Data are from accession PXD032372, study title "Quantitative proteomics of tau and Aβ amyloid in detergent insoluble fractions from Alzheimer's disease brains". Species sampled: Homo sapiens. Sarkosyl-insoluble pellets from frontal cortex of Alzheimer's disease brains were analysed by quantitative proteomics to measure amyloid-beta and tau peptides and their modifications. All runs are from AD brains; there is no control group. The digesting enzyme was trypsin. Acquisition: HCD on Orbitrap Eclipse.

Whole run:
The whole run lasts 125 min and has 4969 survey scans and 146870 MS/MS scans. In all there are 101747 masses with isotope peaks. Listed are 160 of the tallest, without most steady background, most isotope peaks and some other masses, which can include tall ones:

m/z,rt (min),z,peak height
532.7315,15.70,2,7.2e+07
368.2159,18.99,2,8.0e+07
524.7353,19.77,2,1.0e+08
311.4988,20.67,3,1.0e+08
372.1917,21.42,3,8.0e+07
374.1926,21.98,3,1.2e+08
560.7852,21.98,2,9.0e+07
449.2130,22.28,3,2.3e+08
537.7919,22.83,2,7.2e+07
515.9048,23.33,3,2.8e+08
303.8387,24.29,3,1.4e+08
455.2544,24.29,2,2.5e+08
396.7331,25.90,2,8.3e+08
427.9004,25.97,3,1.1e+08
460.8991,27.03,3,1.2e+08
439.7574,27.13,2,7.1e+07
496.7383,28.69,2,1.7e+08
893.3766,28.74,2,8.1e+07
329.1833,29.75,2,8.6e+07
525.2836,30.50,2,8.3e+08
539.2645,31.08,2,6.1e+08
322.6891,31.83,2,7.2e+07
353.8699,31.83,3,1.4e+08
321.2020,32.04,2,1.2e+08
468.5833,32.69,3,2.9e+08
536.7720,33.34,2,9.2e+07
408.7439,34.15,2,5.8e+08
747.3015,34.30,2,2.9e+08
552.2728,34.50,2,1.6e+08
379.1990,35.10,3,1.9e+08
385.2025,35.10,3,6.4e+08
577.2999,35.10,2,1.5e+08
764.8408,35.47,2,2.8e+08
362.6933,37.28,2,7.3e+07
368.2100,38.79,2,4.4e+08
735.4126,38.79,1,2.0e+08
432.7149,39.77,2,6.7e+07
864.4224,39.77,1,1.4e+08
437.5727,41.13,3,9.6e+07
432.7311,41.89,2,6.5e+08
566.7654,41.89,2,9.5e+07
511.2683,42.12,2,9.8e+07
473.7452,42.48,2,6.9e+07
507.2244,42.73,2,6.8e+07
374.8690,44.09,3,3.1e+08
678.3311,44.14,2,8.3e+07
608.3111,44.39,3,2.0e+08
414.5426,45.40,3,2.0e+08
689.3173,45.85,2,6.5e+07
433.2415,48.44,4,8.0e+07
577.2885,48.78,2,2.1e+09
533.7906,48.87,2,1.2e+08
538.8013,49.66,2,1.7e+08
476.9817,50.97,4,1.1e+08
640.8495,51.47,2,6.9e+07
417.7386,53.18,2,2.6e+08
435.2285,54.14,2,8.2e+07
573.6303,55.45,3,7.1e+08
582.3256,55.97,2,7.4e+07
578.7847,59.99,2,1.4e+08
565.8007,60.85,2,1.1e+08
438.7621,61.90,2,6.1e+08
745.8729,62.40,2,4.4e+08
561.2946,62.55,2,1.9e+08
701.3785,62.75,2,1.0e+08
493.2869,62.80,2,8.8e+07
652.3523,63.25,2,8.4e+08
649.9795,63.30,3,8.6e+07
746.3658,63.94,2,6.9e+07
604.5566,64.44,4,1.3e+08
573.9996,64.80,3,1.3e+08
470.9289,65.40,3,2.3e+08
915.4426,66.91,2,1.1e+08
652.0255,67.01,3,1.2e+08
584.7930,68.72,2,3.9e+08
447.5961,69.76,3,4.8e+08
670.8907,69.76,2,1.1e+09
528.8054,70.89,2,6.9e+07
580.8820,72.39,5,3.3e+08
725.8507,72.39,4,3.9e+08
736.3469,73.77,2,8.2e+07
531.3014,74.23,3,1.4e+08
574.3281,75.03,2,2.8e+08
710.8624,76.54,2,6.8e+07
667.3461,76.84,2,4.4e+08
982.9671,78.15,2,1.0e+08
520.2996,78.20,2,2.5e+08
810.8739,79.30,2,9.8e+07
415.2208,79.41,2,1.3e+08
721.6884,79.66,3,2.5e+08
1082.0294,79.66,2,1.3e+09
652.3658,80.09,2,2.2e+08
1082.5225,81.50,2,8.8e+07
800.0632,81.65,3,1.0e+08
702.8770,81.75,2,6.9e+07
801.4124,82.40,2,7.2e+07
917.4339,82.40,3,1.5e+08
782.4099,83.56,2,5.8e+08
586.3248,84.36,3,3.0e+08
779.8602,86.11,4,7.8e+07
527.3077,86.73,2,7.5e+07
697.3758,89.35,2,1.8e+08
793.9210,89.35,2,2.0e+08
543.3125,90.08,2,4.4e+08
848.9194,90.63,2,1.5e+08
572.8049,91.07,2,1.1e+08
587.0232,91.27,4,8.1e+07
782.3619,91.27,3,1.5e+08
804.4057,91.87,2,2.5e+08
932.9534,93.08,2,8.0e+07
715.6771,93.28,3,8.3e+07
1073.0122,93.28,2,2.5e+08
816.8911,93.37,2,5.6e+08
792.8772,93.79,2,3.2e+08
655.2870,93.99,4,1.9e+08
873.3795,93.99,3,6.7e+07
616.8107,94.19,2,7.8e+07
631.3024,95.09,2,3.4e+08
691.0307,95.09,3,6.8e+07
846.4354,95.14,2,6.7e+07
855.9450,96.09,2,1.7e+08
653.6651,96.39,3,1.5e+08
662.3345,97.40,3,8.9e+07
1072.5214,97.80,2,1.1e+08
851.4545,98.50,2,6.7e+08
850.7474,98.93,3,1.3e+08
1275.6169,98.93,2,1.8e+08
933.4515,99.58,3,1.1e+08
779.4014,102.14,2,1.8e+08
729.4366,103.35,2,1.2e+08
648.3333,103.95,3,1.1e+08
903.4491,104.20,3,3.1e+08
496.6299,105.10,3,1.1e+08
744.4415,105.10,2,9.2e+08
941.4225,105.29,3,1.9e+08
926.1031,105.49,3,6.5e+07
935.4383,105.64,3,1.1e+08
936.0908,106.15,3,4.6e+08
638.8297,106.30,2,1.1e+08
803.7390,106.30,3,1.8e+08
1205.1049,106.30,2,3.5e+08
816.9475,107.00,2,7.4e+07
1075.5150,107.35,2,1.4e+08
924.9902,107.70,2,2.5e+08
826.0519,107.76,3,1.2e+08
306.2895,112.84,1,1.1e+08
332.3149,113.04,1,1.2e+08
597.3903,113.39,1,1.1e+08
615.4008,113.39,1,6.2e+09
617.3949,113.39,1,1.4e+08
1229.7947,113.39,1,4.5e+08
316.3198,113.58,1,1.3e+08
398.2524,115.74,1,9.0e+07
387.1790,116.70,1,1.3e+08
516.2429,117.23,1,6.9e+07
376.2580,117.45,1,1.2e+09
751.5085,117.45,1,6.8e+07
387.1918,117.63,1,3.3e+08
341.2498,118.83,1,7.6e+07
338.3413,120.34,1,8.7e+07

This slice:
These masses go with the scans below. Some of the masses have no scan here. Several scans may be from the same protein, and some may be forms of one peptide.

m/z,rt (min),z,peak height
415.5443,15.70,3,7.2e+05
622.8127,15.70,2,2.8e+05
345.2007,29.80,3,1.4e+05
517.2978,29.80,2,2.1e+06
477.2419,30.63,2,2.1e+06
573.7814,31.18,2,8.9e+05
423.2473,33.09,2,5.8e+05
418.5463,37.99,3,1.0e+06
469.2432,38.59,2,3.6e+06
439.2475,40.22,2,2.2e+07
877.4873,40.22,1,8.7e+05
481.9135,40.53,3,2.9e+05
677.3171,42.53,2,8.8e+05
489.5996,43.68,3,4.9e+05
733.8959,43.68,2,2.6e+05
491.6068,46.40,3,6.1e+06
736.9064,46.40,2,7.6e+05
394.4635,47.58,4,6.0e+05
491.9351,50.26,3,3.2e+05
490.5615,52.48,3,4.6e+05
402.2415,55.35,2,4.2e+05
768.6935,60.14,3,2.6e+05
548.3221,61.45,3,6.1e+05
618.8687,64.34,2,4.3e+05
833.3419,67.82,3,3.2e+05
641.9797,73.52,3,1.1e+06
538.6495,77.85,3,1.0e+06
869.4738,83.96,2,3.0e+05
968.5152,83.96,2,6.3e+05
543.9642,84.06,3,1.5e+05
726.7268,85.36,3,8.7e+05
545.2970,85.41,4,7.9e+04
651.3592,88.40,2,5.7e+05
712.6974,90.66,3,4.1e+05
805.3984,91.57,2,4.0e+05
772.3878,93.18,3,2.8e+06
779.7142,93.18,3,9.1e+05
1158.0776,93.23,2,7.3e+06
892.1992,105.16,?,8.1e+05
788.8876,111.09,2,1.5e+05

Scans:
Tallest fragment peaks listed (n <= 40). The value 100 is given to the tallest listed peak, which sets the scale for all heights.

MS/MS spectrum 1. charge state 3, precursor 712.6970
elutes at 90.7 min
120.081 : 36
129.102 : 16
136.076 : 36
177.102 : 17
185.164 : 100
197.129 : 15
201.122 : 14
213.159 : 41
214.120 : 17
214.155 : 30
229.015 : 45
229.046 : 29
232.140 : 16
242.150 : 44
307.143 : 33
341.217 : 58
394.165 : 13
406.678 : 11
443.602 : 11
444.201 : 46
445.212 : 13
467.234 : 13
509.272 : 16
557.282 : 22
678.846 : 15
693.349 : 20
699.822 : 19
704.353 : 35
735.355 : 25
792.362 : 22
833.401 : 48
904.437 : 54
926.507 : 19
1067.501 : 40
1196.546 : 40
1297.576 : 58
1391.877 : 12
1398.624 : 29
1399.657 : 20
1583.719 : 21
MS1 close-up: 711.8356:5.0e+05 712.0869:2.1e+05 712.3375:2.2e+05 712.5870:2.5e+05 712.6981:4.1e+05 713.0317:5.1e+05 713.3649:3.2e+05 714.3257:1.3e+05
Peak assignments:
ion	m/z
y2 +C(cam)K	307.143
y3 +H	444.201
y4 +L	557.282
y5 +F	704.353
y6 +E	833.401
y7 +A	904.437
y8 +Y	1067.501
y9 +E	1196.546
y10 +T	1297.576
y11 +T	1398.624
y11++	699.822
y13 +NA	1583.719
y13++	792.362
b2 +VL	213.159
b3 +Q	341.217
y1-H2O	129.102
a2	185.164
int. VN	214.120
int. LQ-CO	214.155
int. LQ	242.150
F immonium	120.081
Y immonium	136.076
Best hit: VLQLVNATTEYAEFLHC(cam)K [very high, 99%]
Protein: Dynamin-1 (DNM1, Q05193)

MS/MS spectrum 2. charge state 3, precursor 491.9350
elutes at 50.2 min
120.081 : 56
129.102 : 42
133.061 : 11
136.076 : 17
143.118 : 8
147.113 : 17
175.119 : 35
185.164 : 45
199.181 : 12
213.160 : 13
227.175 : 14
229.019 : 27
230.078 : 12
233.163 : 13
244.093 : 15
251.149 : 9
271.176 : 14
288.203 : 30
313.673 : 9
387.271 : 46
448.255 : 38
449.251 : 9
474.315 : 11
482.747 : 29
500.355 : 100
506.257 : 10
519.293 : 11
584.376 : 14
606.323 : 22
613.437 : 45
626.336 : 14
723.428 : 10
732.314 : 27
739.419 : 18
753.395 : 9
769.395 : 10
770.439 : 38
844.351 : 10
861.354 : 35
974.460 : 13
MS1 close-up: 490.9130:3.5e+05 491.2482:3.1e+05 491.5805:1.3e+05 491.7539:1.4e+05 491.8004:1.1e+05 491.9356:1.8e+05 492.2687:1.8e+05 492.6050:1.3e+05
Peak assignments:
ion	m/z
y1 +R	175.119
y2 +I	288.203
y3 +V	387.271
y4 +L	500.355
y5 +I	613.437
b7	732.314
b8 +E	861.354
y2-NH3	271.176
Best hit: KTSGN(deam)QDEILVIR [moderate, 75%]; alternatively KTSGNQ(deam)DEILVIR [very low, 15%]
Positional isomers that this scan does not fully resolve.
Protein: Dynamin-1 (DNM1, Q05193)

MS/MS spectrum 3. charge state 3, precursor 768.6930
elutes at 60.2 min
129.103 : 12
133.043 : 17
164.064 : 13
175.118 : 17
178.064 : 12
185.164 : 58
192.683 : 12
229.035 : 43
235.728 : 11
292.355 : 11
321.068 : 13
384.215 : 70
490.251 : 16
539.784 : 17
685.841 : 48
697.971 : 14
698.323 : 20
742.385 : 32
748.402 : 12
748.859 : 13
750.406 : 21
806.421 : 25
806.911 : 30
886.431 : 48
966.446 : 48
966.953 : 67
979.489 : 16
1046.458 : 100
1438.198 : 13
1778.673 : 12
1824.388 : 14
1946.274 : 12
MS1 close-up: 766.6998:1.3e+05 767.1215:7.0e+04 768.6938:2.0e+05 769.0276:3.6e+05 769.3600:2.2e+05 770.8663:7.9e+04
Peak assignments:
ion	m/z
y1 +R	175.118
y6++	384.215
y8 +PD	979.489
y8++	490.251
y9++ +V	539.784
y11++ +YE	685.841
y12++ +L	742.385
y13++ +Q	806.421
y14++ +C(cam)	886.431
y15++ +C(cam)	966.446
y16++ +C(cam)	1046.458
y16+++	697.971
y6-NH3	750.406
a2	185.164
int. C(cam)C(cam)	321.068
C(cam) immonium	133.043
y15++ M+1	966.953
Best hit: LVC(cam)C(cam)C(cam)QLYEVPDPNRPQR [very high, 99%]
Protein: IQ motif and SEC7 domain-containing protein 2 (IQSEC2, Q5JU85)

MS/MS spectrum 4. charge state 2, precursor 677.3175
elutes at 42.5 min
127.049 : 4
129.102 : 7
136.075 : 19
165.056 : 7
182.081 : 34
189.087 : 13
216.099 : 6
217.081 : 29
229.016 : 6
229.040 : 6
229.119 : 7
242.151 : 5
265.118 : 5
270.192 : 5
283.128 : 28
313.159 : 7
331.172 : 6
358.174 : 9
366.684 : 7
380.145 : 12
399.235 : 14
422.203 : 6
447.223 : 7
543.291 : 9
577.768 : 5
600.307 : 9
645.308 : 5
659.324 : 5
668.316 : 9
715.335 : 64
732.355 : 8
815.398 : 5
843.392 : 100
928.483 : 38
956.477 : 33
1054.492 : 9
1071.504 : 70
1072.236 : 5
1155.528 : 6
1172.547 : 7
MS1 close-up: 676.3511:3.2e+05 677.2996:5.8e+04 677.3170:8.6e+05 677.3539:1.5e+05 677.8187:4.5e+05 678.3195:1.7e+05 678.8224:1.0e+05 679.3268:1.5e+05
Peak assignments:
ion	m/z
y1 +Y	182.081
y2 +T	283.128
b2 +RI	270.192
b3 +E	399.235
b5 +GS	543.291
b6 +G	600.307
b7 +D	715.335
b7++	358.174
b8 +Q	843.392
b8++	422.203
b9 +I	956.477
b10 +D	1071.504
b11 +T	1172.547
y2-H2O	265.118
y3-H2O	380.145
b11-NH3	1155.528
a8	815.398
a9	928.483
p-H2O++	668.316
int. DT-CO	189.087
int. DT	217.081
int. ID	229.119
int. QI	242.151
Y immonium	136.075
Best hit: RIEGSGDQIDTY [very high, 99%]
Protein: Dynamin-1 (DNM1, Q05193)

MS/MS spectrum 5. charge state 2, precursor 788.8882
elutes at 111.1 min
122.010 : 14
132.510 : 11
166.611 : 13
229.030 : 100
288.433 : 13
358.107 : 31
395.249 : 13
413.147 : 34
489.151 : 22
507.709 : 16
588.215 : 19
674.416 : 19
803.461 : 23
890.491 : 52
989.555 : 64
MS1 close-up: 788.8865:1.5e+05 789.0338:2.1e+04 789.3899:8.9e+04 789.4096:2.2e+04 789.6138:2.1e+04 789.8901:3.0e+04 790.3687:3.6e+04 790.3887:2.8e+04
Peak assignments:
ion	m/z
y6	674.416
y7 +E	803.461
y8 +S	890.491
y9 +V	989.555
b3 +C(pyrocam)VD	358.107
b4 +M	489.151
b5 +V	588.215
Best hit: C(pyrocam)VDMVVSELTATIR [low, 40%]
Protein: a variant or close relative of Dynamin-1 (DNM1, Q05193), if the peptide is right

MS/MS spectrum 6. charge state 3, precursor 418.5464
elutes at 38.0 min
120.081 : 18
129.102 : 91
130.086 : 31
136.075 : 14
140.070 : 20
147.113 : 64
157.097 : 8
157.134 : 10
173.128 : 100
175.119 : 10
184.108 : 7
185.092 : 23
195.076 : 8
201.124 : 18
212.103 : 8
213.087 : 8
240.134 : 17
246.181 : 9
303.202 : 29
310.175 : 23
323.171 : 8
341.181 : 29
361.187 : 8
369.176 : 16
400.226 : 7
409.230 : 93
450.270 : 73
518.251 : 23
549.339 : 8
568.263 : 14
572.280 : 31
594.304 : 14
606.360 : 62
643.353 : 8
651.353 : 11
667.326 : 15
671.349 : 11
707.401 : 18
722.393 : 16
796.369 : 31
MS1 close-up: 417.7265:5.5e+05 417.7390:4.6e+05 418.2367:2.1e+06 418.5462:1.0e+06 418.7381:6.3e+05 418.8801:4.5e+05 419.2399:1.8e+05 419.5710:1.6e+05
Peak assignments:
ion	m/z
y1 +K	147.113
y2 +Y	310.175
y4 +EE	568.263
y5 +V	667.326
y6 +E	796.369
b2 +SL	201.124
y1-H2O	129.102
y1-NH3	130.086
y8-H2O++	518.251
a2	173.128
Y immonium	136.075
Best hit: SLEKEVEEYK [low, 50%]; alternatively SIEKEVEEYK [low, 50%]
I/L variants: identical fragment masses.
Protein: Dynamin-1 (DNM1, Q05193) (or a close relative)

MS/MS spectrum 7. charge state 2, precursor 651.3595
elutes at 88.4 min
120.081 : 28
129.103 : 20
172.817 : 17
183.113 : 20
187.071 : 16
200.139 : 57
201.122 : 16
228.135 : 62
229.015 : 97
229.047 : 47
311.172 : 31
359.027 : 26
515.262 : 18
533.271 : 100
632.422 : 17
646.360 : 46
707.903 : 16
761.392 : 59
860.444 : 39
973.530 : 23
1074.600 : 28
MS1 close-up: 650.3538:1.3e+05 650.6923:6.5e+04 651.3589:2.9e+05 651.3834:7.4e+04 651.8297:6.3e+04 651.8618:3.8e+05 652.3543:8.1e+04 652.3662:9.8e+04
Peak assignments:
ion	m/z
y5	533.271
y6 +L	646.360
y7 +D	761.392
y8 +V	860.444
y9 +L	973.530
y10 +T	1074.600
b2 +NL	228.135
y1-H2O	129.103
y5-H2O	515.262
b3-H2O	311.172
a2	200.139
Best hit: NLTLVDLPGMTK [very high, 99%]
Protein: Dynamin-1 (DNM1, Q05193) (or a close relative)

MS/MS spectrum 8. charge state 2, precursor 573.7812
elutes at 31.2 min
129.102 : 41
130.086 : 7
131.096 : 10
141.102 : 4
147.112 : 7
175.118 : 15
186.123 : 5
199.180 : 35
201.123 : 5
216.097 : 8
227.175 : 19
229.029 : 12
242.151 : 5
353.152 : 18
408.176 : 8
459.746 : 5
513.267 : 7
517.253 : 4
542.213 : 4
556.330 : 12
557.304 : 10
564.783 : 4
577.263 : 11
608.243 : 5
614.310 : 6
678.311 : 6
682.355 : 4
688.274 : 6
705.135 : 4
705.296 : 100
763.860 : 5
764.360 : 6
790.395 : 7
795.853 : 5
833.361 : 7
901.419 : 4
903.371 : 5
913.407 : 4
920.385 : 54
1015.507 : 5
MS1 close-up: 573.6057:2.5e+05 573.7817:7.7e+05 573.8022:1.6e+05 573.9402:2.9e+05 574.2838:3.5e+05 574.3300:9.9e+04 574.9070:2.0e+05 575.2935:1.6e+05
Peak assignments:
ion	m/z
y1 +R	175.118
y5	608.243
y6 +P	705.296
y6++	353.152
y7 +Q	833.361
y8 +S	920.385
b2 +LL	227.175
y6-NH3	688.274
y7-H2O++	408.176
y8-NH3	903.371
a2	199.180
int. LS	201.123
int. SQ	216.097
Best hit: LLSQPC(cam)ASDR [very high, 99%]
Protein: von Willebrand factor A domain-containing protein 8 (VWA8, A3KMH1)

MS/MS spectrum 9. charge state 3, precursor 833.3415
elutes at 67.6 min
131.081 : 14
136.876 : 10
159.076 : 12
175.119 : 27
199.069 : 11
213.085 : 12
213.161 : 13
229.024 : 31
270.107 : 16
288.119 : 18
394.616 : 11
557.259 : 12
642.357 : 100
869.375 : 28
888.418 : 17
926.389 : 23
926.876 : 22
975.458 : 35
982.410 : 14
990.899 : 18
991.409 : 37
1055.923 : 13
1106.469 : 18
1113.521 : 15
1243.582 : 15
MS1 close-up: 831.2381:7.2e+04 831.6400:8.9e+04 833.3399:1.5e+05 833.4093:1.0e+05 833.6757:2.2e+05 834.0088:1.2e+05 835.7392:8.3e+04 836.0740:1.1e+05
Peak assignments:
ion	m/z
y1 +R	175.119
y5	642.357
y7 +MD	888.418
y8 +S	975.458
y16++	926.389
y17++ +E	990.899
b2 +AS	159.076
b3 +E	288.119
b3-H2O	270.107
a2	131.081
int. DP	213.085
y17++ M+1	991.409
Best hit: ASETEEN(deam)GSDSFMHSMDPQLER [low, 40%]
Protein: Dynamin-1 (DNM1, Q05193), if the peptide is right

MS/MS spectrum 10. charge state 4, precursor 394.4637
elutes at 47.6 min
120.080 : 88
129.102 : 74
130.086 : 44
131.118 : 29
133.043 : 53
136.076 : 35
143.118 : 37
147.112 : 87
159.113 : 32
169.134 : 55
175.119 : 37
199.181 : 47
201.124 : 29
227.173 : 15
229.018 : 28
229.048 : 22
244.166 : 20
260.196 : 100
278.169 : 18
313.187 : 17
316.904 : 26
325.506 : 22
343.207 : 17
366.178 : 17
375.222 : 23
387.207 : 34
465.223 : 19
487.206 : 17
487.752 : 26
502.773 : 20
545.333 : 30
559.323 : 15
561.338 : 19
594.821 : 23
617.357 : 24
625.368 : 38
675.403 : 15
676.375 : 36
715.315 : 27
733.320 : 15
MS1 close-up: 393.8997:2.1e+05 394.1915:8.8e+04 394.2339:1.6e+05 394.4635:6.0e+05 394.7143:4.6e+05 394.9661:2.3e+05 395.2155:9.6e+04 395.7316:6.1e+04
Peak assignments:
ion	m/z
y1 +K	147.112
y2 +I	260.196
y3 +D	375.222
y5 +HI	625.368
y5++	313.187
y10++	594.821
b2 +LL	227.173
b3 +C(cam)	387.207
y1-H2O	129.102
y1-NH3	130.086
y8-H2O++	487.752
a2	199.181
int. HID	366.178
C(cam) immonium	133.043
Best hit: LLC(cam)PVETHHIDIK [very high, 99%]
Protein: von Willebrand factor A domain-containing protein 8 (VWA8, A3KMH1)

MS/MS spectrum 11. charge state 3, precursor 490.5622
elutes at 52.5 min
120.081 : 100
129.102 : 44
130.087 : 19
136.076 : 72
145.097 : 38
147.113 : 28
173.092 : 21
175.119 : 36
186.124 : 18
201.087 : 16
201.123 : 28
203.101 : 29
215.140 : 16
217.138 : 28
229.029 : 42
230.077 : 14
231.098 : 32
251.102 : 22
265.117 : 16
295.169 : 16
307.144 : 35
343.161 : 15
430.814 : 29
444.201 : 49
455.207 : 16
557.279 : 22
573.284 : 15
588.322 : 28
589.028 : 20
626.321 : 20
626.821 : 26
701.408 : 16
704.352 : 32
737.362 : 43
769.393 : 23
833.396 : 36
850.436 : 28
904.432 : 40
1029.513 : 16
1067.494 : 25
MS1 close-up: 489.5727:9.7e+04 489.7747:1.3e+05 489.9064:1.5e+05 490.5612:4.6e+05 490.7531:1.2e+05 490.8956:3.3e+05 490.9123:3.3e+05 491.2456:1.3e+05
Relative to scan 1, this peptide measures about 666.40 Da lighter. Recurring here: that scan's y2, y3, y4, y5, y6, y7 and y8.
Peak assignments:
ion	m/z
y1 +K	147.113
y2 +C(cam)	307.144
y3 +H	444.201
y4 +L	557.279
y5 +F	704.352
y6 +E	833.396
y7 +A	904.432
y8 +Y	1067.494
b2 +AT	173.092
y1-H2O	129.102
y1-NH3	130.087
a2	145.097
int. AE	201.087
int. TT	203.101
int. TE	231.098
F immonium	120.081
Y immonium	136.076
Best hit: ATTEYAEFLHC(cam)K [very high, 99%]
Protein: Dynamin-1 (DNM1, Q05193)

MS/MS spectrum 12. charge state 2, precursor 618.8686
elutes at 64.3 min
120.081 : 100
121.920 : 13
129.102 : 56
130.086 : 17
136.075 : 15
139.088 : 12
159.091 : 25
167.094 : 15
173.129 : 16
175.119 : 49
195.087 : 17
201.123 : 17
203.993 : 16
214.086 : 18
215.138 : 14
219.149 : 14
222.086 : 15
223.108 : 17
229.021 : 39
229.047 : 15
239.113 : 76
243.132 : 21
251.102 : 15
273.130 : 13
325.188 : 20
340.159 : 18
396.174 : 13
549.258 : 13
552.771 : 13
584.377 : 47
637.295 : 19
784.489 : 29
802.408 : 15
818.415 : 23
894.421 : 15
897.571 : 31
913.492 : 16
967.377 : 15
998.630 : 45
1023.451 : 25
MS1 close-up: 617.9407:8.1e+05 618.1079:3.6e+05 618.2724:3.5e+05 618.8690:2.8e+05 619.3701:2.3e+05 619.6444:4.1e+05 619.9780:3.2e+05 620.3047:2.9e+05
Peak assignments:
ion	m/z
y5	584.377
y7 +SL	784.489
y8 +I	897.571
y9 +T	998.630
b2 +TH	239.113
b3 +T	340.159
y1-H2O	129.102
y1-NH3	130.086
int. PIN	325.188
Best hit: THTISLPINLK [high, 90%]
Protein: von Willebrand factor A domain-containing protein 8 (VWA8, A3KMH1)

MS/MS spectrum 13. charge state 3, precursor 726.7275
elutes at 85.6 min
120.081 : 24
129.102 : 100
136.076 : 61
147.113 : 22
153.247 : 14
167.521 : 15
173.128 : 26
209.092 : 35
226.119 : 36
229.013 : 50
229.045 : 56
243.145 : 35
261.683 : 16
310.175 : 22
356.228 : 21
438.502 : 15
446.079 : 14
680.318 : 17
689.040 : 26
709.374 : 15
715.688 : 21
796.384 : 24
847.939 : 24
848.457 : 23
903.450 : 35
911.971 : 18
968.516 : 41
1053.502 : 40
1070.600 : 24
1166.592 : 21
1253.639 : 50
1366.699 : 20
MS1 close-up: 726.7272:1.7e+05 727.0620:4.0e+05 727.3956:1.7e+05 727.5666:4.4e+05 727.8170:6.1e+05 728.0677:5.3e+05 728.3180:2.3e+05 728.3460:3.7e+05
Peak assignments:
ion	m/z
y1 +K	147.113
y2 +Y	310.175
y6	796.384
y8 +EK	1053.502
y9 +I	1166.592
y10 +S	1253.639
y11 +L	1366.699
y14++ +SQL	847.939
y15++ +Q	911.971
y16++ +L	968.516
b2 +NK	243.145
b3 +L	356.228
y1-H2O	129.102
y15-NH3++	903.450
b2-NH3	226.119
Y immonium	136.076
Best hit: NKLQSQLLSIEKEVEEYK [very high, 99%]
Protein: Dynamin-1 (DNM1, Q05193)

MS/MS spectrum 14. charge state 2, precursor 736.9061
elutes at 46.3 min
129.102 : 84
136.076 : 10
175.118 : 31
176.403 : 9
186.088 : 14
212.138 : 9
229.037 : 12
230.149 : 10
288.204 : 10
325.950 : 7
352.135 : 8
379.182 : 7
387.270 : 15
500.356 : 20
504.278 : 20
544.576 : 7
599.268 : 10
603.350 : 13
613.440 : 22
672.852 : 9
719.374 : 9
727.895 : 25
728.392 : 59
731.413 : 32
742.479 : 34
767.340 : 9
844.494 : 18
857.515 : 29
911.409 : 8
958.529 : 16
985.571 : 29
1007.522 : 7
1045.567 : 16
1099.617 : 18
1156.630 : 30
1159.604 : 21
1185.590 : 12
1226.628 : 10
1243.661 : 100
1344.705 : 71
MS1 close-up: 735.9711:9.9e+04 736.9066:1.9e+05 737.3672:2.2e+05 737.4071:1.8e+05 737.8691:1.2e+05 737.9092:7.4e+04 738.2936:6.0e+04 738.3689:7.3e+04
Peak assignments:
ion	m/z
y1 +R	175.118
y2 +I	288.204
y3 +V	387.270
y4 +L	500.356
y5 +I	613.440
y6 +E	742.479
y7 +D	857.515
y8 +Q	985.571
y9 +N	1099.617
y10 +G	1156.630
y11 +S	1243.661
y12 +T	1344.705
y12++	672.852
b2 +KT	230.149
b11	1185.590
y11-NH3	1226.628
b2-H2O	212.138
b6-NH3	599.268
p-H2O++	727.895
p-NH3++	728.392
Best hit: KTSGNQDEILVIR [very high, 99%]
Protein: Dynamin-1 (DNM1, Q05193)
Apparently also in the isolation window: ANENSNIQVLSER/2 at m/z 737.37, with b2 186.088, y4 504.278, y8 958.529, y9 1045.567, y10 1159.604

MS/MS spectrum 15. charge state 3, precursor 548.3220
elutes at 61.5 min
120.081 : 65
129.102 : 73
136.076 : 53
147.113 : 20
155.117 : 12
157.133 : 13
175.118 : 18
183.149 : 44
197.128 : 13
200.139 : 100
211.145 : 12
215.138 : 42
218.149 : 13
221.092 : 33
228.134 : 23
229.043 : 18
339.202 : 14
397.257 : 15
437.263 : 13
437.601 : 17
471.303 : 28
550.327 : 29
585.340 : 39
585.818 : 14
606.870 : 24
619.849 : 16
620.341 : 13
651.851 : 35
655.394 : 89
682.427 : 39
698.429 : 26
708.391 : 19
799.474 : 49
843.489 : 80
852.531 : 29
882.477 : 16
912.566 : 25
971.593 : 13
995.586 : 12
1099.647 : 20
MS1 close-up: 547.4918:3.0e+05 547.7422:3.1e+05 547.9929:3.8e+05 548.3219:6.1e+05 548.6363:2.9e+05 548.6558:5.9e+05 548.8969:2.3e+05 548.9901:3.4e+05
Peak assignments:
ion	m/z
y1 +K	147.113
y2 +A	218.149
y8	843.489
y9 +K	971.593
y11 +GA	1099.647
y11++	550.327
y12++ +I	606.870
y13++ +P	655.394
y13+++	437.263
b2 +YG	221.092
y1-H2O	129.102
y2-H2O	200.139
int. PIGA	339.202
Y immonium	136.076
y13+++ M+1	437.601
Best hit: YGIPIGAKPTSVQLAK [very high, 99%]
Protein: von Willebrand factor A domain-containing protein 8 (VWA8, A3KMH1)

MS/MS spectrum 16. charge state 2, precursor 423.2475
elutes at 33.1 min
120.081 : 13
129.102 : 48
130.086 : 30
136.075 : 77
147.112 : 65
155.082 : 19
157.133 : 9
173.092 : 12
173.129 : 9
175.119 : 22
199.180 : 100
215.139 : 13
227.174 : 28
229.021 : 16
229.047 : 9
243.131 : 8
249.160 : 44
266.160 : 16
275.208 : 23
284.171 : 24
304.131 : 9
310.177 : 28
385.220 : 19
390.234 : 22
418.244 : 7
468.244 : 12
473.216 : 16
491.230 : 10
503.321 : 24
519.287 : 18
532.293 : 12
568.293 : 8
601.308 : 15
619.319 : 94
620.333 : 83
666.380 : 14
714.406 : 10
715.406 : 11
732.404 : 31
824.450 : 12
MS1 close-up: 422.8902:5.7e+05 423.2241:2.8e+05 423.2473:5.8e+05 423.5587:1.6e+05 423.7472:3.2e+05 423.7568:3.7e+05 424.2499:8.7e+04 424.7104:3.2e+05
Peak assignments:
ion	m/z
y1 +K	147.112
y2 +H	284.171
y3 +T	385.220
y4 +F	532.293
y5 +S	619.319
y6 +L	732.404
b2 +LL	227.174
y1-H2O	129.102
y1-NH3	130.086
y2-H2O	266.160
y5-H2O	601.308
a2	199.180
int. SFTH	473.216
F immonium	120.081
Best hit: LLSFTHK [very high, 99%]
Protein: von Willebrand factor A domain-containing protein 8 (VWA8, A3KMH1)

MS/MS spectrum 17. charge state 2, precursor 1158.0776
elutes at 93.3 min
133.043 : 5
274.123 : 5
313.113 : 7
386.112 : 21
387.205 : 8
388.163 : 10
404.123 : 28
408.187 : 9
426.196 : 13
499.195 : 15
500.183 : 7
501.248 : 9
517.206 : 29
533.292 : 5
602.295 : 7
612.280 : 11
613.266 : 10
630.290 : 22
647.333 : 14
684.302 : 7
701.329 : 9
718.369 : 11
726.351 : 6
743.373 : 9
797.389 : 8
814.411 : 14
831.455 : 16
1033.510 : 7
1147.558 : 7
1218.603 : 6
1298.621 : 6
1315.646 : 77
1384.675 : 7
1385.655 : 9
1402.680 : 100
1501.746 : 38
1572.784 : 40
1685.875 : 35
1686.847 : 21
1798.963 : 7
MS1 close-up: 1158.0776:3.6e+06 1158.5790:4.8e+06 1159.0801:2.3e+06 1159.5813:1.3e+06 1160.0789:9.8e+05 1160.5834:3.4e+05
Peak assignments:
ion	m/z
y5	533.292
y6 +N	647.333
y7 +A	718.369
y8 +L	831.455
y10 +SD	1033.510
y11 +N	1147.558
y12 +A	1218.603
y13 +P	1315.646
y14 +S	1402.680
y15 +V	1501.746
y16 +A	1572.784
y17 +L	1685.875
y18 +I	1798.963
b3 +ENC(cam)	404.123
b4 +L	517.206
b5 +I	630.290
b6 +L	743.373
b7 +A	814.411
y13-NH3	1298.621
y14-H2O	1384.675
y14-NH3	1385.655
b3-H2O	386.112
b4-H2O	499.195
b4-NH3	500.183
b5-H2O	612.280
b5-NH3	613.266
b6-NH3	726.351
b7-NH3	797.389
a5	602.295
int. C(cam)L	274.123
int. C(cam)LI	387.205
int. NC(cam)L	388.163
int. NC(cam)LI	501.248
C(cam) immonium	133.043
Best hit: ENC(cam)LILAVSPANSDLANSDALK [very high, 99%]
Protein: Dynamin-1 (DNM1, Q05193)

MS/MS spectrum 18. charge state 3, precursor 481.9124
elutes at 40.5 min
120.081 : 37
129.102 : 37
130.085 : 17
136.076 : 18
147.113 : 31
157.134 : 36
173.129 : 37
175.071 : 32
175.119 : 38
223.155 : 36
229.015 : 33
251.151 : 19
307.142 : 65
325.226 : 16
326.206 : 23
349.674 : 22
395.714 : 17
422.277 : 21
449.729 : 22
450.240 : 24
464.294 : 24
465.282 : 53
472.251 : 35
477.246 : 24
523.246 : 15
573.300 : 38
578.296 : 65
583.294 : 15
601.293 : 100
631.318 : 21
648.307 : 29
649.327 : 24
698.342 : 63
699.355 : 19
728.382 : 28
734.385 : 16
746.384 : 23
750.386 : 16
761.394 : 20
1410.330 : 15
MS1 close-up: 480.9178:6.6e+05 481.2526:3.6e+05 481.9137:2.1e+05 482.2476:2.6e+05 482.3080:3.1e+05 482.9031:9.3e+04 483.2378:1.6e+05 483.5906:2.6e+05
Peak assignments:
ion	m/z
y1 +K	147.113
y2 +C(cam)	307.142
y4 +GL	477.246
y5 +T	578.296
y6 +A	649.327
y7 +P	746.384
b4	472.251
b5 +E	601.293
b6 +P	698.342
b6++	349.674
y1-H2O	129.102
y1-NH3	130.085
y6-H2O	631.318
y7-H2O	728.382
a2	175.071
a5	573.300
Best hit: DSLREPPATGLC(cam)K [very high, 99%]
Protein: IQ motif and SEC7 domain-containing protein 2 (IQSEC2, Q5JU85)

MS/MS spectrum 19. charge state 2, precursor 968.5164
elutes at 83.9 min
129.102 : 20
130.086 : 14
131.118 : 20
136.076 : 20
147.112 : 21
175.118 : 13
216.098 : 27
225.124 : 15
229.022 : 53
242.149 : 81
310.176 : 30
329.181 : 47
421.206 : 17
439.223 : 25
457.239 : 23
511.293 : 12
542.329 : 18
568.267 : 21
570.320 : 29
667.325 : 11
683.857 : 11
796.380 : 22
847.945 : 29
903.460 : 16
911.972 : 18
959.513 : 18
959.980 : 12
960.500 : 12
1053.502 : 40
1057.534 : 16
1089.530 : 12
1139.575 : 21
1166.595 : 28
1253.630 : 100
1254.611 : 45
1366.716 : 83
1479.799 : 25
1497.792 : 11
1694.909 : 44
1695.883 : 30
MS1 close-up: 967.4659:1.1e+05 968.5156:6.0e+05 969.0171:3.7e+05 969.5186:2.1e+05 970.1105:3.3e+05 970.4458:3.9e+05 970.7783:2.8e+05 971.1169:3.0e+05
Peak assignments:
ion	m/z
y1 +K	147.112
y2 +Y	310.176
y3 +E	439.223
y4 +E	568.267
y5 +V	667.325
y6 +E	796.380
y8 +EK	1053.502
y9 +L	1166.595
y10 +S	1253.630
y11 +L	1366.716
y11++	683.857
y12 +L	1479.799
y14 +SQ	1694.909
y14++	847.945
y15++ +Q	911.972
b2 +LQ	242.149
b3 +S	329.181
b4 +Q	457.239
b5 +L	570.320
b13	1497.792
y1-H2O	129.102
y1-NH3	130.086
y3-H2O	421.206
y15-NH3++	903.460
b2-NH3	225.124
a5	542.329
p-H2O++	959.513
int. QS	216.098
Y immonium	136.076
Best hit: LQSQLLSLEKEVEEYK [low, 50%]; alternatively LQSQLLSIEKEVEEYK [low, 50%]
I/L variants: identical fragment masses.
Protein: Dynamin-1 (DNM1, Q05193) (or a close relative)

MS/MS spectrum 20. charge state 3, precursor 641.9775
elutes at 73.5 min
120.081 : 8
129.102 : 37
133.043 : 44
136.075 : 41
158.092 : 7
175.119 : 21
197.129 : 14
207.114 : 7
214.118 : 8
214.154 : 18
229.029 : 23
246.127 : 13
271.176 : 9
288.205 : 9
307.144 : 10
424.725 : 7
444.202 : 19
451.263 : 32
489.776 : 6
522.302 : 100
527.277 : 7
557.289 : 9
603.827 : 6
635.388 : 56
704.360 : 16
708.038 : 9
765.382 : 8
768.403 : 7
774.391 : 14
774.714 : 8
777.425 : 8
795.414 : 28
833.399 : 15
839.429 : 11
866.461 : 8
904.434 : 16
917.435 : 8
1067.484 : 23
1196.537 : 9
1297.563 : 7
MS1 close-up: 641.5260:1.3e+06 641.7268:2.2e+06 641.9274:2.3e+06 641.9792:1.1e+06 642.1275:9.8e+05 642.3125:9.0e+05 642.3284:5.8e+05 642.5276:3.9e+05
Relative to scan 1, the neutral mass is about 212.16 Da lighter. Shared peaks include scan 1's y3, y4, y5, y6, y7, y8, y9 and y10.
Peak assignments:
ion	m/z
y2 +C(cam)K	307.144
y3 +H	444.202
y4 +L	557.289
y5 +F	704.360
y6 +E	833.399
y7 +A	904.434
y8 +Y	1067.484
y9 +E	1196.537
y10 +T	1297.563
y1-H2O	129.102
b8-H2O	839.429
a2	214.154
F immonium	120.081
C(cam) immonium	133.043
Y immonium	136.075
Best hit: QLVNATTEYAEFLHC(cam)K [very high, 99%]
Protein: Dynamin-1 (DNM1, Q05193)

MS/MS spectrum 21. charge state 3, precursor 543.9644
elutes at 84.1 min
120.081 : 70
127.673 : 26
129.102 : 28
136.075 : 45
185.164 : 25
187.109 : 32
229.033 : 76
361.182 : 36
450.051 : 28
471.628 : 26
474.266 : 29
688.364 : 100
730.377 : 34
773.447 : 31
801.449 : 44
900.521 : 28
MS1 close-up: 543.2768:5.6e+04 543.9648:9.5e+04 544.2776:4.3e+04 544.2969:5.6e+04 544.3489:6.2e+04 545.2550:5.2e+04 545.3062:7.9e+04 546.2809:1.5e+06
Peak assignments:
ion	m/z
y3 +EGR	361.182
y4 +L	474.266
y6 +DV	688.364
y7 +L	801.449
y8 +V	900.521
b7	730.377
Best hit: EKGNSLTVLDVLEGR [high, 90%]
Protein: von Willebrand factor A domain-containing protein 8 (VWA8, A3KMH1)

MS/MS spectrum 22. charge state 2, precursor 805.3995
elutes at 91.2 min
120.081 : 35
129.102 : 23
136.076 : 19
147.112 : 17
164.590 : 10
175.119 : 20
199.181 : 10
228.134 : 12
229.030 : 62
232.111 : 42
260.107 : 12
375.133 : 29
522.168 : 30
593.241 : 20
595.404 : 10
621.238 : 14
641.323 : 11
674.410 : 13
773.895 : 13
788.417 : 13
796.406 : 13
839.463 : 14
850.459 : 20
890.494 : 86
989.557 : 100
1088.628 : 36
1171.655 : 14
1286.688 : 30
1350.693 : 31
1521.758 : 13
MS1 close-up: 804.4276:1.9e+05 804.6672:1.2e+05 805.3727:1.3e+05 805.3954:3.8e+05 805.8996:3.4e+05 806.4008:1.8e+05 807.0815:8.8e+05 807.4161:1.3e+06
Peak assignments:
ion	m/z
y1 +R	175.119
y8	890.494
y9 +V	989.557
y10 +V	1088.628
y12 +DM(ox)	1350.693
b2 +C(cam)V	260.107
b3 +D	375.133
b4 +M(ox)	522.168
b5 +V	621.238
y12-CH4SO	1286.688
a2	232.111
a5	593.241
Best hit: C(cam)VDM(ox)VVSELTATIR [very high, 99%]
Protein: a variant or close relative of Dynamin-1 (DNM1, Q05193)

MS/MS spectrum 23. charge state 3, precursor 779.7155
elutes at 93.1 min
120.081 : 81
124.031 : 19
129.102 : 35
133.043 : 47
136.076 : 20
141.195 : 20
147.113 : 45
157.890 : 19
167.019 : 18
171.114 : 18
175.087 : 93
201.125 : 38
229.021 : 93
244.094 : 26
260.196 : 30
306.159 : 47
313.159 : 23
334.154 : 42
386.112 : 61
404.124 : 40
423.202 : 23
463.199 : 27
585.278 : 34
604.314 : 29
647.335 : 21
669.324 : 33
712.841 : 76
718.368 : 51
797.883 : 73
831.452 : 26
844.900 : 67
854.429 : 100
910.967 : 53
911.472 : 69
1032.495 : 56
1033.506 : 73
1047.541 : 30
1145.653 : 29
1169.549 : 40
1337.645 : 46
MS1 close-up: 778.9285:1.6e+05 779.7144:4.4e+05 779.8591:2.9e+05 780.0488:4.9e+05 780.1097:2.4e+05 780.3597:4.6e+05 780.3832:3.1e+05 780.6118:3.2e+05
Relative to scan 17, this peptide measures about 21.98 Da heavier. Recurring here: that scan's b3, y6, y7 and y8. Moved by the same mass: that scan's y11 to 1169.549, y13 to 1337.645.
Peak assignments:
ion	m/z
y1 +K	147.113
y2 +L	260.196
y6	647.335
y7 +A	718.368
y8 +L	831.452
y11 +NSD(na)	1169.549
y11++	585.278
y13 +PA	1337.645
y13++	669.324
y14++ +S	712.841
y16++ +AV	797.883
y17++ +L	854.429
y18++ +I	910.967
y20++ +C(cam)L	1047.541
b2 +EN	244.094
b3 +C(cam)	404.124
y1-H2O	129.102
b3-H2O	386.112
int. AV	171.114
C(cam) immonium	133.043
y18++ M+1	911.472
Best hit: ENC(cam)LILAVSPANSDLANSDALK plus a sodium ion in place of a proton (+21.982 Da), site not determined [high, 90%]
Protein: Dynamin-1 (DNM1, Q05193)

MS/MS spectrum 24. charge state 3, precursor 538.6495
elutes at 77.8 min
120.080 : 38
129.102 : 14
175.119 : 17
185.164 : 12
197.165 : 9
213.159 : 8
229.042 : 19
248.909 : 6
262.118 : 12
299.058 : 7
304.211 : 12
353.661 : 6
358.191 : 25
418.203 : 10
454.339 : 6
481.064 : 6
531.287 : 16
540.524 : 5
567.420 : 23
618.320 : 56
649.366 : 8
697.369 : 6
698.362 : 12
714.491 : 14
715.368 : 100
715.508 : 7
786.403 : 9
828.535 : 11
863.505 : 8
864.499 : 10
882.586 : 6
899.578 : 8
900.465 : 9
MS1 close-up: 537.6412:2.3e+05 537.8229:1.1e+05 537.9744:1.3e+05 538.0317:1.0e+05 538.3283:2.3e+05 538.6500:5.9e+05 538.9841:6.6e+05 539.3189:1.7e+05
Peak assignments:
ion	m/z
y1 +R	175.119
y3 +QD	418.203
y4 +L	531.287
y5 +S	618.320
y6 +P	715.368
y6++	358.191
y7 +A	786.403
y8 +N	900.465
b4	454.339
b5 +I	567.420
b6 +F	714.491
b7 +N	828.535
b8 +A	899.578
y6-H2O	697.369
int. VL-CO	185.164
int. VL	213.159
int. FN	262.118
F immonium	120.080
Best hit: KVLIIFNAPSLQDR [very high, 99%]
Protein: IQ motif and SEC7 domain-containing protein 2 (IQSEC2, Q5JU85)

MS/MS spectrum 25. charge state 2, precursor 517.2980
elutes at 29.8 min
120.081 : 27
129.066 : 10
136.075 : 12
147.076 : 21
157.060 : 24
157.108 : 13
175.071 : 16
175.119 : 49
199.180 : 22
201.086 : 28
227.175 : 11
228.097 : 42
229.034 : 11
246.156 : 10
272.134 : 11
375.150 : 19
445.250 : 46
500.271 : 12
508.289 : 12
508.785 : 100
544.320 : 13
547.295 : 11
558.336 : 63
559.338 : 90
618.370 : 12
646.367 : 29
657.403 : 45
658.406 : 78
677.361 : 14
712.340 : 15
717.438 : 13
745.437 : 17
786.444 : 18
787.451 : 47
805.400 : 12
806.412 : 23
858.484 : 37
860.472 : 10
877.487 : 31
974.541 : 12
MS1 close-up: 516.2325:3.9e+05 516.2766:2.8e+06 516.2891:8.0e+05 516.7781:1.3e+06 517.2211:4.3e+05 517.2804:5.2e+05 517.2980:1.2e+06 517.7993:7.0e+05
Peak assignments:
ion	m/z
y1 +R	175.119
y5	544.320
y6 +I	657.403
y8 +GY	877.487
b5	547.295
b6 +V	646.367
b7 +V	745.437
y1-H2O	157.108
y2-NH3	272.134
a6	618.370
a7	717.438
p-H2O++	508.289
p-NH3++	508.785
Y immonium	136.075
Best hit: RGYIGVVNR [very high, 99%]
Protein: Dynamin-1 (DNM1, Q05193) (or a close relative)
Apparently also in the isolation window: SSAEVIAQAR/2 at m/z 516.28, with b2 175.071, y2 246.156, b4 375.150, y4 445.250, y5 558.336, y7 786.444

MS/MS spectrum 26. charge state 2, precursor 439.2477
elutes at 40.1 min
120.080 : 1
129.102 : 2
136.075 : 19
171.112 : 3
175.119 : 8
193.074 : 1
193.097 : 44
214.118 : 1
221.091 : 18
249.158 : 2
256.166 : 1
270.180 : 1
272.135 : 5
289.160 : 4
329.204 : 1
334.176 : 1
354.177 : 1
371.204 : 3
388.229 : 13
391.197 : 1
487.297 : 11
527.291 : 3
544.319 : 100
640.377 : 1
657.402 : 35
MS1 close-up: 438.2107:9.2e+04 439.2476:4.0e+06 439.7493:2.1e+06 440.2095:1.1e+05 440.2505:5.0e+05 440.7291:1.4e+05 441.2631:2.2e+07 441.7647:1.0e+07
Compared with scan 25, this peptide measures about 156.10 Da lighter. The peaks in common include scan 25's y1, y5 and y6. Shifted by that mass: scan 25's b5 to 391.197 (b4 here).
Peak assignments:
ion	m/z
y1 +R	175.119
y2 +N	289.160
y3 +V	388.229
y4 +V	487.297
y5 +G	544.319
y6 +I	657.402
y6++	329.204
b2 +GY	221.091
b3 +I	334.176
b4 +G	391.197
y2-NH3	272.135
y3-NH3	371.204
y5-NH3	527.291
y6-NH3	640.377
a2	193.097
int. IG	171.112
int. VN	214.118
int. GVV	256.166
int. IGV	270.180
Y immonium	136.075
Best hit: GYIGVVNR [very high, 99%]
Protein: Dynamin-1 (DNM1, Q05193) (or a close relative)

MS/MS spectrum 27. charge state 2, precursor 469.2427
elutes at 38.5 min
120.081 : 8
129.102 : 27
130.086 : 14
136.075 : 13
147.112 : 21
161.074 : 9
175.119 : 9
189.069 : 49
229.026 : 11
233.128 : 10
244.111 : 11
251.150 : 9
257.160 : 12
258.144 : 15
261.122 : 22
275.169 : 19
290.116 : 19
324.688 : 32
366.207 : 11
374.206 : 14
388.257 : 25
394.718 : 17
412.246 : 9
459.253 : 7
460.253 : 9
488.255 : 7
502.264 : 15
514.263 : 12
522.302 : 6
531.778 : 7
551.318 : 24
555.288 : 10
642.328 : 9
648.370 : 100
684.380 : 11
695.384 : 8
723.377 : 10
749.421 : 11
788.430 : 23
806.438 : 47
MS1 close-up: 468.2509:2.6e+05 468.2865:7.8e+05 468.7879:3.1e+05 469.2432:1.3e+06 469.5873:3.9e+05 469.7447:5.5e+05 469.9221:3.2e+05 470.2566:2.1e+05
Peak assignments:
ion	m/z
y1 +K	147.112
y2 +Q	275.169
y3 +L	388.257
y4 +Y	551.318
y5 +P	648.370
y5++	324.688
y6 +T	749.421
y7 +G	806.438
b2 +MG	189.069
b3 +T	290.116
y1-H2O	129.102
y1-NH3	130.086
y2-H2O	257.160
y2-NH3	258.144
y6-H2O++	366.207
y7-H2O	788.430
y7-H2O++	394.718
a2	161.074
int. PY-CO	233.128
int. PY	261.122
int. PYL	374.206
int. PYLQ	502.264
Y immonium	136.075
Best hit: MGTPYLQK [very high, 99%]
Protein: Dynamin-1 (DNM1, Q05193)
Apparently also in the isolation window: DRPSVPAPVQAGGR/3 at m/z 469.59, with y1 175.119, y5 488.255, b5 555.288, y7 684.380, b7 723.377

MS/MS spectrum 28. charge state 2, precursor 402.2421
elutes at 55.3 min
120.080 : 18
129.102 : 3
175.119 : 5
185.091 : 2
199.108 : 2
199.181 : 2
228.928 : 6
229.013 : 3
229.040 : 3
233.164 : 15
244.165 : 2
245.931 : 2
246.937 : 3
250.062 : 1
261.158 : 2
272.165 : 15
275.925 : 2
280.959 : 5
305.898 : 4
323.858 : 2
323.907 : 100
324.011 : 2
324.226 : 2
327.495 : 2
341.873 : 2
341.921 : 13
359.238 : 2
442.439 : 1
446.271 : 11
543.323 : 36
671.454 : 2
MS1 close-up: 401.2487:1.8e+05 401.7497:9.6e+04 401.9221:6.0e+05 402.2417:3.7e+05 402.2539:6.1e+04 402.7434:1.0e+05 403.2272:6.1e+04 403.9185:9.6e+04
Peak assignments:
ion	m/z
y1 +R	175.119
y3 +LA	359.238
y4 +S	446.271
y5 +P	543.323
y5++	272.165
b2 +FL	261.158
a2	233.164
F immonium	120.080
Best hit: FLPSLAR [high, 95%]
Protein: von Willebrand factor A domain-containing protein 8 (VWA8, A3KMH1)

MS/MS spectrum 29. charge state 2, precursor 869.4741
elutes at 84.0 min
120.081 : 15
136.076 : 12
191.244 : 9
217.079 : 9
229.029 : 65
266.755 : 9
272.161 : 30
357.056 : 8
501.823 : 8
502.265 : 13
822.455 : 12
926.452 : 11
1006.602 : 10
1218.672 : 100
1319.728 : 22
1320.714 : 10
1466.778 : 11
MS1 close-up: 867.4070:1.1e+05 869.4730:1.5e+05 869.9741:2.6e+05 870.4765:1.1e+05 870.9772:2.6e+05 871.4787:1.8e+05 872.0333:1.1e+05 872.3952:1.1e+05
Peak assignments:
ion	m/z
y9	1006.602
y11 +PD	1218.672
y12 +T	1319.728
y13 +F	1466.778
b3 +TGL	272.161
b5-H2O	502.265
F immonium	120.081
Best hit: TGLFTPDLAFEATVKK [high, 90%]
Protein: a variant or close relative of Dynamin-1 (DNM1, Q05193)

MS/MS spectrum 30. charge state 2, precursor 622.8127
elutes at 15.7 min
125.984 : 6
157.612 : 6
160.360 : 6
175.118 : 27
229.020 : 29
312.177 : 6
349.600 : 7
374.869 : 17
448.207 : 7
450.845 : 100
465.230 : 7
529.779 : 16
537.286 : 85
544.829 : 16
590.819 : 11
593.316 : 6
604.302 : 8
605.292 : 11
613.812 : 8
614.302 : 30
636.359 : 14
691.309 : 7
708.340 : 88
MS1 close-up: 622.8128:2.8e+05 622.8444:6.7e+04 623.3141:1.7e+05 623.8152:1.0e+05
Peak assignments:
ion	m/z
y1 +R	175.118
y5	537.286
y9++	529.779
b5	593.316
b6 +D	708.340
b6-NH3	691.309
p-H2O++	613.812
p-NH3++	614.302
Best hit: GELHRDPHGAR [high, 90%]
Protein: IQ motif and SEC7 domain-containing protein 2 (IQSEC2, Q5JU85)

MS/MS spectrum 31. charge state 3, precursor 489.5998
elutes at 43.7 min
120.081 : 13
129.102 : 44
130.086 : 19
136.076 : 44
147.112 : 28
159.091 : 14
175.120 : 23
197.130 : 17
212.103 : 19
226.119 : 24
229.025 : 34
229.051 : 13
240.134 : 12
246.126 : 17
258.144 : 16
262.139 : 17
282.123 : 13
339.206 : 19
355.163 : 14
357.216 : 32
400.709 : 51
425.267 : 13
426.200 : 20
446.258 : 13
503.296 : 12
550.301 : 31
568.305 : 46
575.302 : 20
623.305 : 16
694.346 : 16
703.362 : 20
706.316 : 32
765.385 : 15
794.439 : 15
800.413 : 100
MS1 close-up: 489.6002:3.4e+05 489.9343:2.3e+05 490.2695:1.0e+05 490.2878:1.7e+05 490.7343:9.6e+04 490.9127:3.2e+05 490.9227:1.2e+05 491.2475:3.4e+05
Peak assignments:
ion	m/z
y1 +K	147.112
y2 +D	262.139
y4 +AL	446.258
y5 +E	575.302
y6 +Q	703.362
y7 +P	800.413
y7++	400.709
b2 +EK	258.144
b3 +V	357.216
b5 +PN	568.305
y1-H2O	129.102
y1-NH3	130.086
b2-H2O	240.134
b3-H2O	339.206
b5-H2O	550.301
int. VP	197.130
int. PN	212.103
int. PQ	226.119
int. PQE	355.163
int. PQEA	426.200
Best hit: EKVPNVPQEALDK [very high, 99%]
Protein: von Willebrand factor A domain-containing protein 8 (VWA8, A3KMH1)

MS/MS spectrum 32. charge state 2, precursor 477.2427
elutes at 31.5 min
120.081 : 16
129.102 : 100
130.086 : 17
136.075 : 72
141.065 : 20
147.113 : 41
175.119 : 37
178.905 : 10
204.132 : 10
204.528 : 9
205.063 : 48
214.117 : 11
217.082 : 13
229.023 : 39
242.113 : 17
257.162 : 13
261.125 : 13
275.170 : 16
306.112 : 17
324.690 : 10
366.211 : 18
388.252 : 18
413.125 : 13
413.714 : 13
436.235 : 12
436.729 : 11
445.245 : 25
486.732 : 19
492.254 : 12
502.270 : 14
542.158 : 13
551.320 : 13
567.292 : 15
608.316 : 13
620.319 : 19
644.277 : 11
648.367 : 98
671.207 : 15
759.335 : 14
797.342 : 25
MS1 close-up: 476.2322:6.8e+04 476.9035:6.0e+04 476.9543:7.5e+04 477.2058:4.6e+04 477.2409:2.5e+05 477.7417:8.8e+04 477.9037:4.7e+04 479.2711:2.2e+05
Relative to scan 27, the neutral mass is about 16.00 Da heavier. The peaks in common include scan 27's y1, y2, y3, y4, y5 and y5++. Moved by the same mass: scan 27's b2 to 205.063, b3 to 306.112.
Peak assignments:
ion	m/z
y1 +K	147.113
y2 +Q	275.170
y3 +L	388.252
y4 +Y	551.320
y5 +P	648.367
y5++	324.690
b2 +M(ox)G	205.063
b3 +T	306.112
y1-H2O	129.102
y1-NH3	130.086
y2-H2O	257.162
y6-H2O++	366.211
b2-CH4SO	141.065
b3-CH4SO	242.113
Y immonium	136.075
Best hit: M(ox)GTPYLQK [very high, 99%]
Protein: Dynamin-1 (DNM1, Q05193)

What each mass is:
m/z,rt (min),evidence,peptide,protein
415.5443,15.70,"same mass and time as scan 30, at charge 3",GELHRDPHGAR,IQSEC2
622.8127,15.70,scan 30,GELHRDPHGAR,IQSEC2
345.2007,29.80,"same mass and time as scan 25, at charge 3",RGYIGVVNR,DNM1 (or a close relative)
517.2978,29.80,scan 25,RGYIGVVNR,DNM1 (or a close relative)
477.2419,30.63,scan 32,M(ox)GTPYLQK,DNM1
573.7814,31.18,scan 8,LLSQPC(cam)ASDR,VWA8
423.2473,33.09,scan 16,LLSFTHK,VWA8
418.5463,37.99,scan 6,SLEKEVEEYK (I or L uncertain),DNM1 (or a close relative)
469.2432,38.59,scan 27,MGTPYLQK,DNM1
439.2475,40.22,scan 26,GYIGVVNR,DNM1 (or a close relative)
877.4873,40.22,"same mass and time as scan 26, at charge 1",GYIGVVNR,DNM1 (or a close relative)
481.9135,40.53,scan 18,DSLREPPATGLC(cam)K,IQSEC2
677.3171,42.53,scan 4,RIEGSGDQIDTY,DNM1
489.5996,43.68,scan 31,EKVPNVPQEALDK,VWA8
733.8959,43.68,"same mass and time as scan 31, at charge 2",EKVPNVPQEALDK,VWA8
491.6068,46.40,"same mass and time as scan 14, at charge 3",KTSGNQDEILVIR,DNM1
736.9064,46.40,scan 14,KTSGNQDEILVIR,DNM1
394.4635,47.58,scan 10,LLC(cam)PVETHHIDIK,VWA8
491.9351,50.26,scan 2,KTSGN(deam)QDEILVIR (site uncertain),DNM1
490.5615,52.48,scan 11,ATTEYAEFLHC(cam)K,DNM1
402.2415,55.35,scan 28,FLPSLAR,VWA8
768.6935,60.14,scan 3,LVC(cam)C(cam)C(cam)QLYEVPDPNRPQR,IQSEC2
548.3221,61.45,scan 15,YGIPIGAKPTSVQLAK,VWA8
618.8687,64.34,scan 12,THTISLPINLK,VWA8
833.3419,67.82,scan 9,ASETEEN(deam)GSDSFMHSMDPQLER (only a guess),"DNM1, if the peptide is right"
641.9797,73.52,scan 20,QLVNATTEYAEFLHC(cam)K,DNM1
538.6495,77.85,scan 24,KVLIIFNAPSLQDR,IQSEC2
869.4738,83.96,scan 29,TGLFTPDLAFEATVKK,a variant or close relative of DNM1
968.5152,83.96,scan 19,LQSQLLSLEKEVEEYK (I or L uncertain),DNM1 (or a close relative)
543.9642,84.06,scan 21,EKGNSLTVLDVLEGR,VWA8
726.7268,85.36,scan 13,NKLQSQLLSIEKEVEEYK,DNM1
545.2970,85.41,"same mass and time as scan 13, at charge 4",NKLQSQLLSIEKEVEEYK,DNM1
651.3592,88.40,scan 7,NLTLVDLPGMTK,DNM1 (or a close relative)
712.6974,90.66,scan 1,VLQLVNATTEYAEFLHC(cam)K,DNM1
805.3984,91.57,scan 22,C(cam)VDM(ox)VVSELTATIR,a variant or close relative of DNM1
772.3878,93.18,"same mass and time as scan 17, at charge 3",ENC(cam)LILAVSPANSDLANSDALK,DNM1
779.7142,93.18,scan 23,"ENC(cam)LILAVSPANSDLANSDALK and a sodium ion in place of a proton (+21.982 Da), position not fixed by the fragments",DNM1
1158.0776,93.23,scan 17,ENC(cam)LILAVSPANSDLANSDALK,DNM1
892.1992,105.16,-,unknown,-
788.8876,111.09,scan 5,C(pyrocam)VDMVVSELTATIR (only a guess),"a variant or close relative of DNM1, if the peptide is right"

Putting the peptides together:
- Scans 1, 2, 4, 6, 7, 11, 13, 14, 17, 19, 20, 22, 23, 25, 26, 27, 29 and 32: 15 peptides of Dynamin-1 (DNM1, Q05193) or of its close relatives. Scans 5 and 9 may belong here too.
- Scans 3, 18, 24 and 30: 4 peptides of IQ motif and SEC7 domain-containing protein 2 (IQSEC2, Q5JU85). These scans cover residues 70-80, 719-731, 972-989 and 1056-1069 of its 1488 residues.
- Scans 8, 10, 12, 15, 16, 21, 28 and 31: 8 peptides of von Willebrand factor A domain-containing protein 8 (VWA8, A3KMH1). These scans cover residues 411-420, 622-641, 689-695, 1023-1038, 1063-1075 and 1245-1270 of its 1905 residues.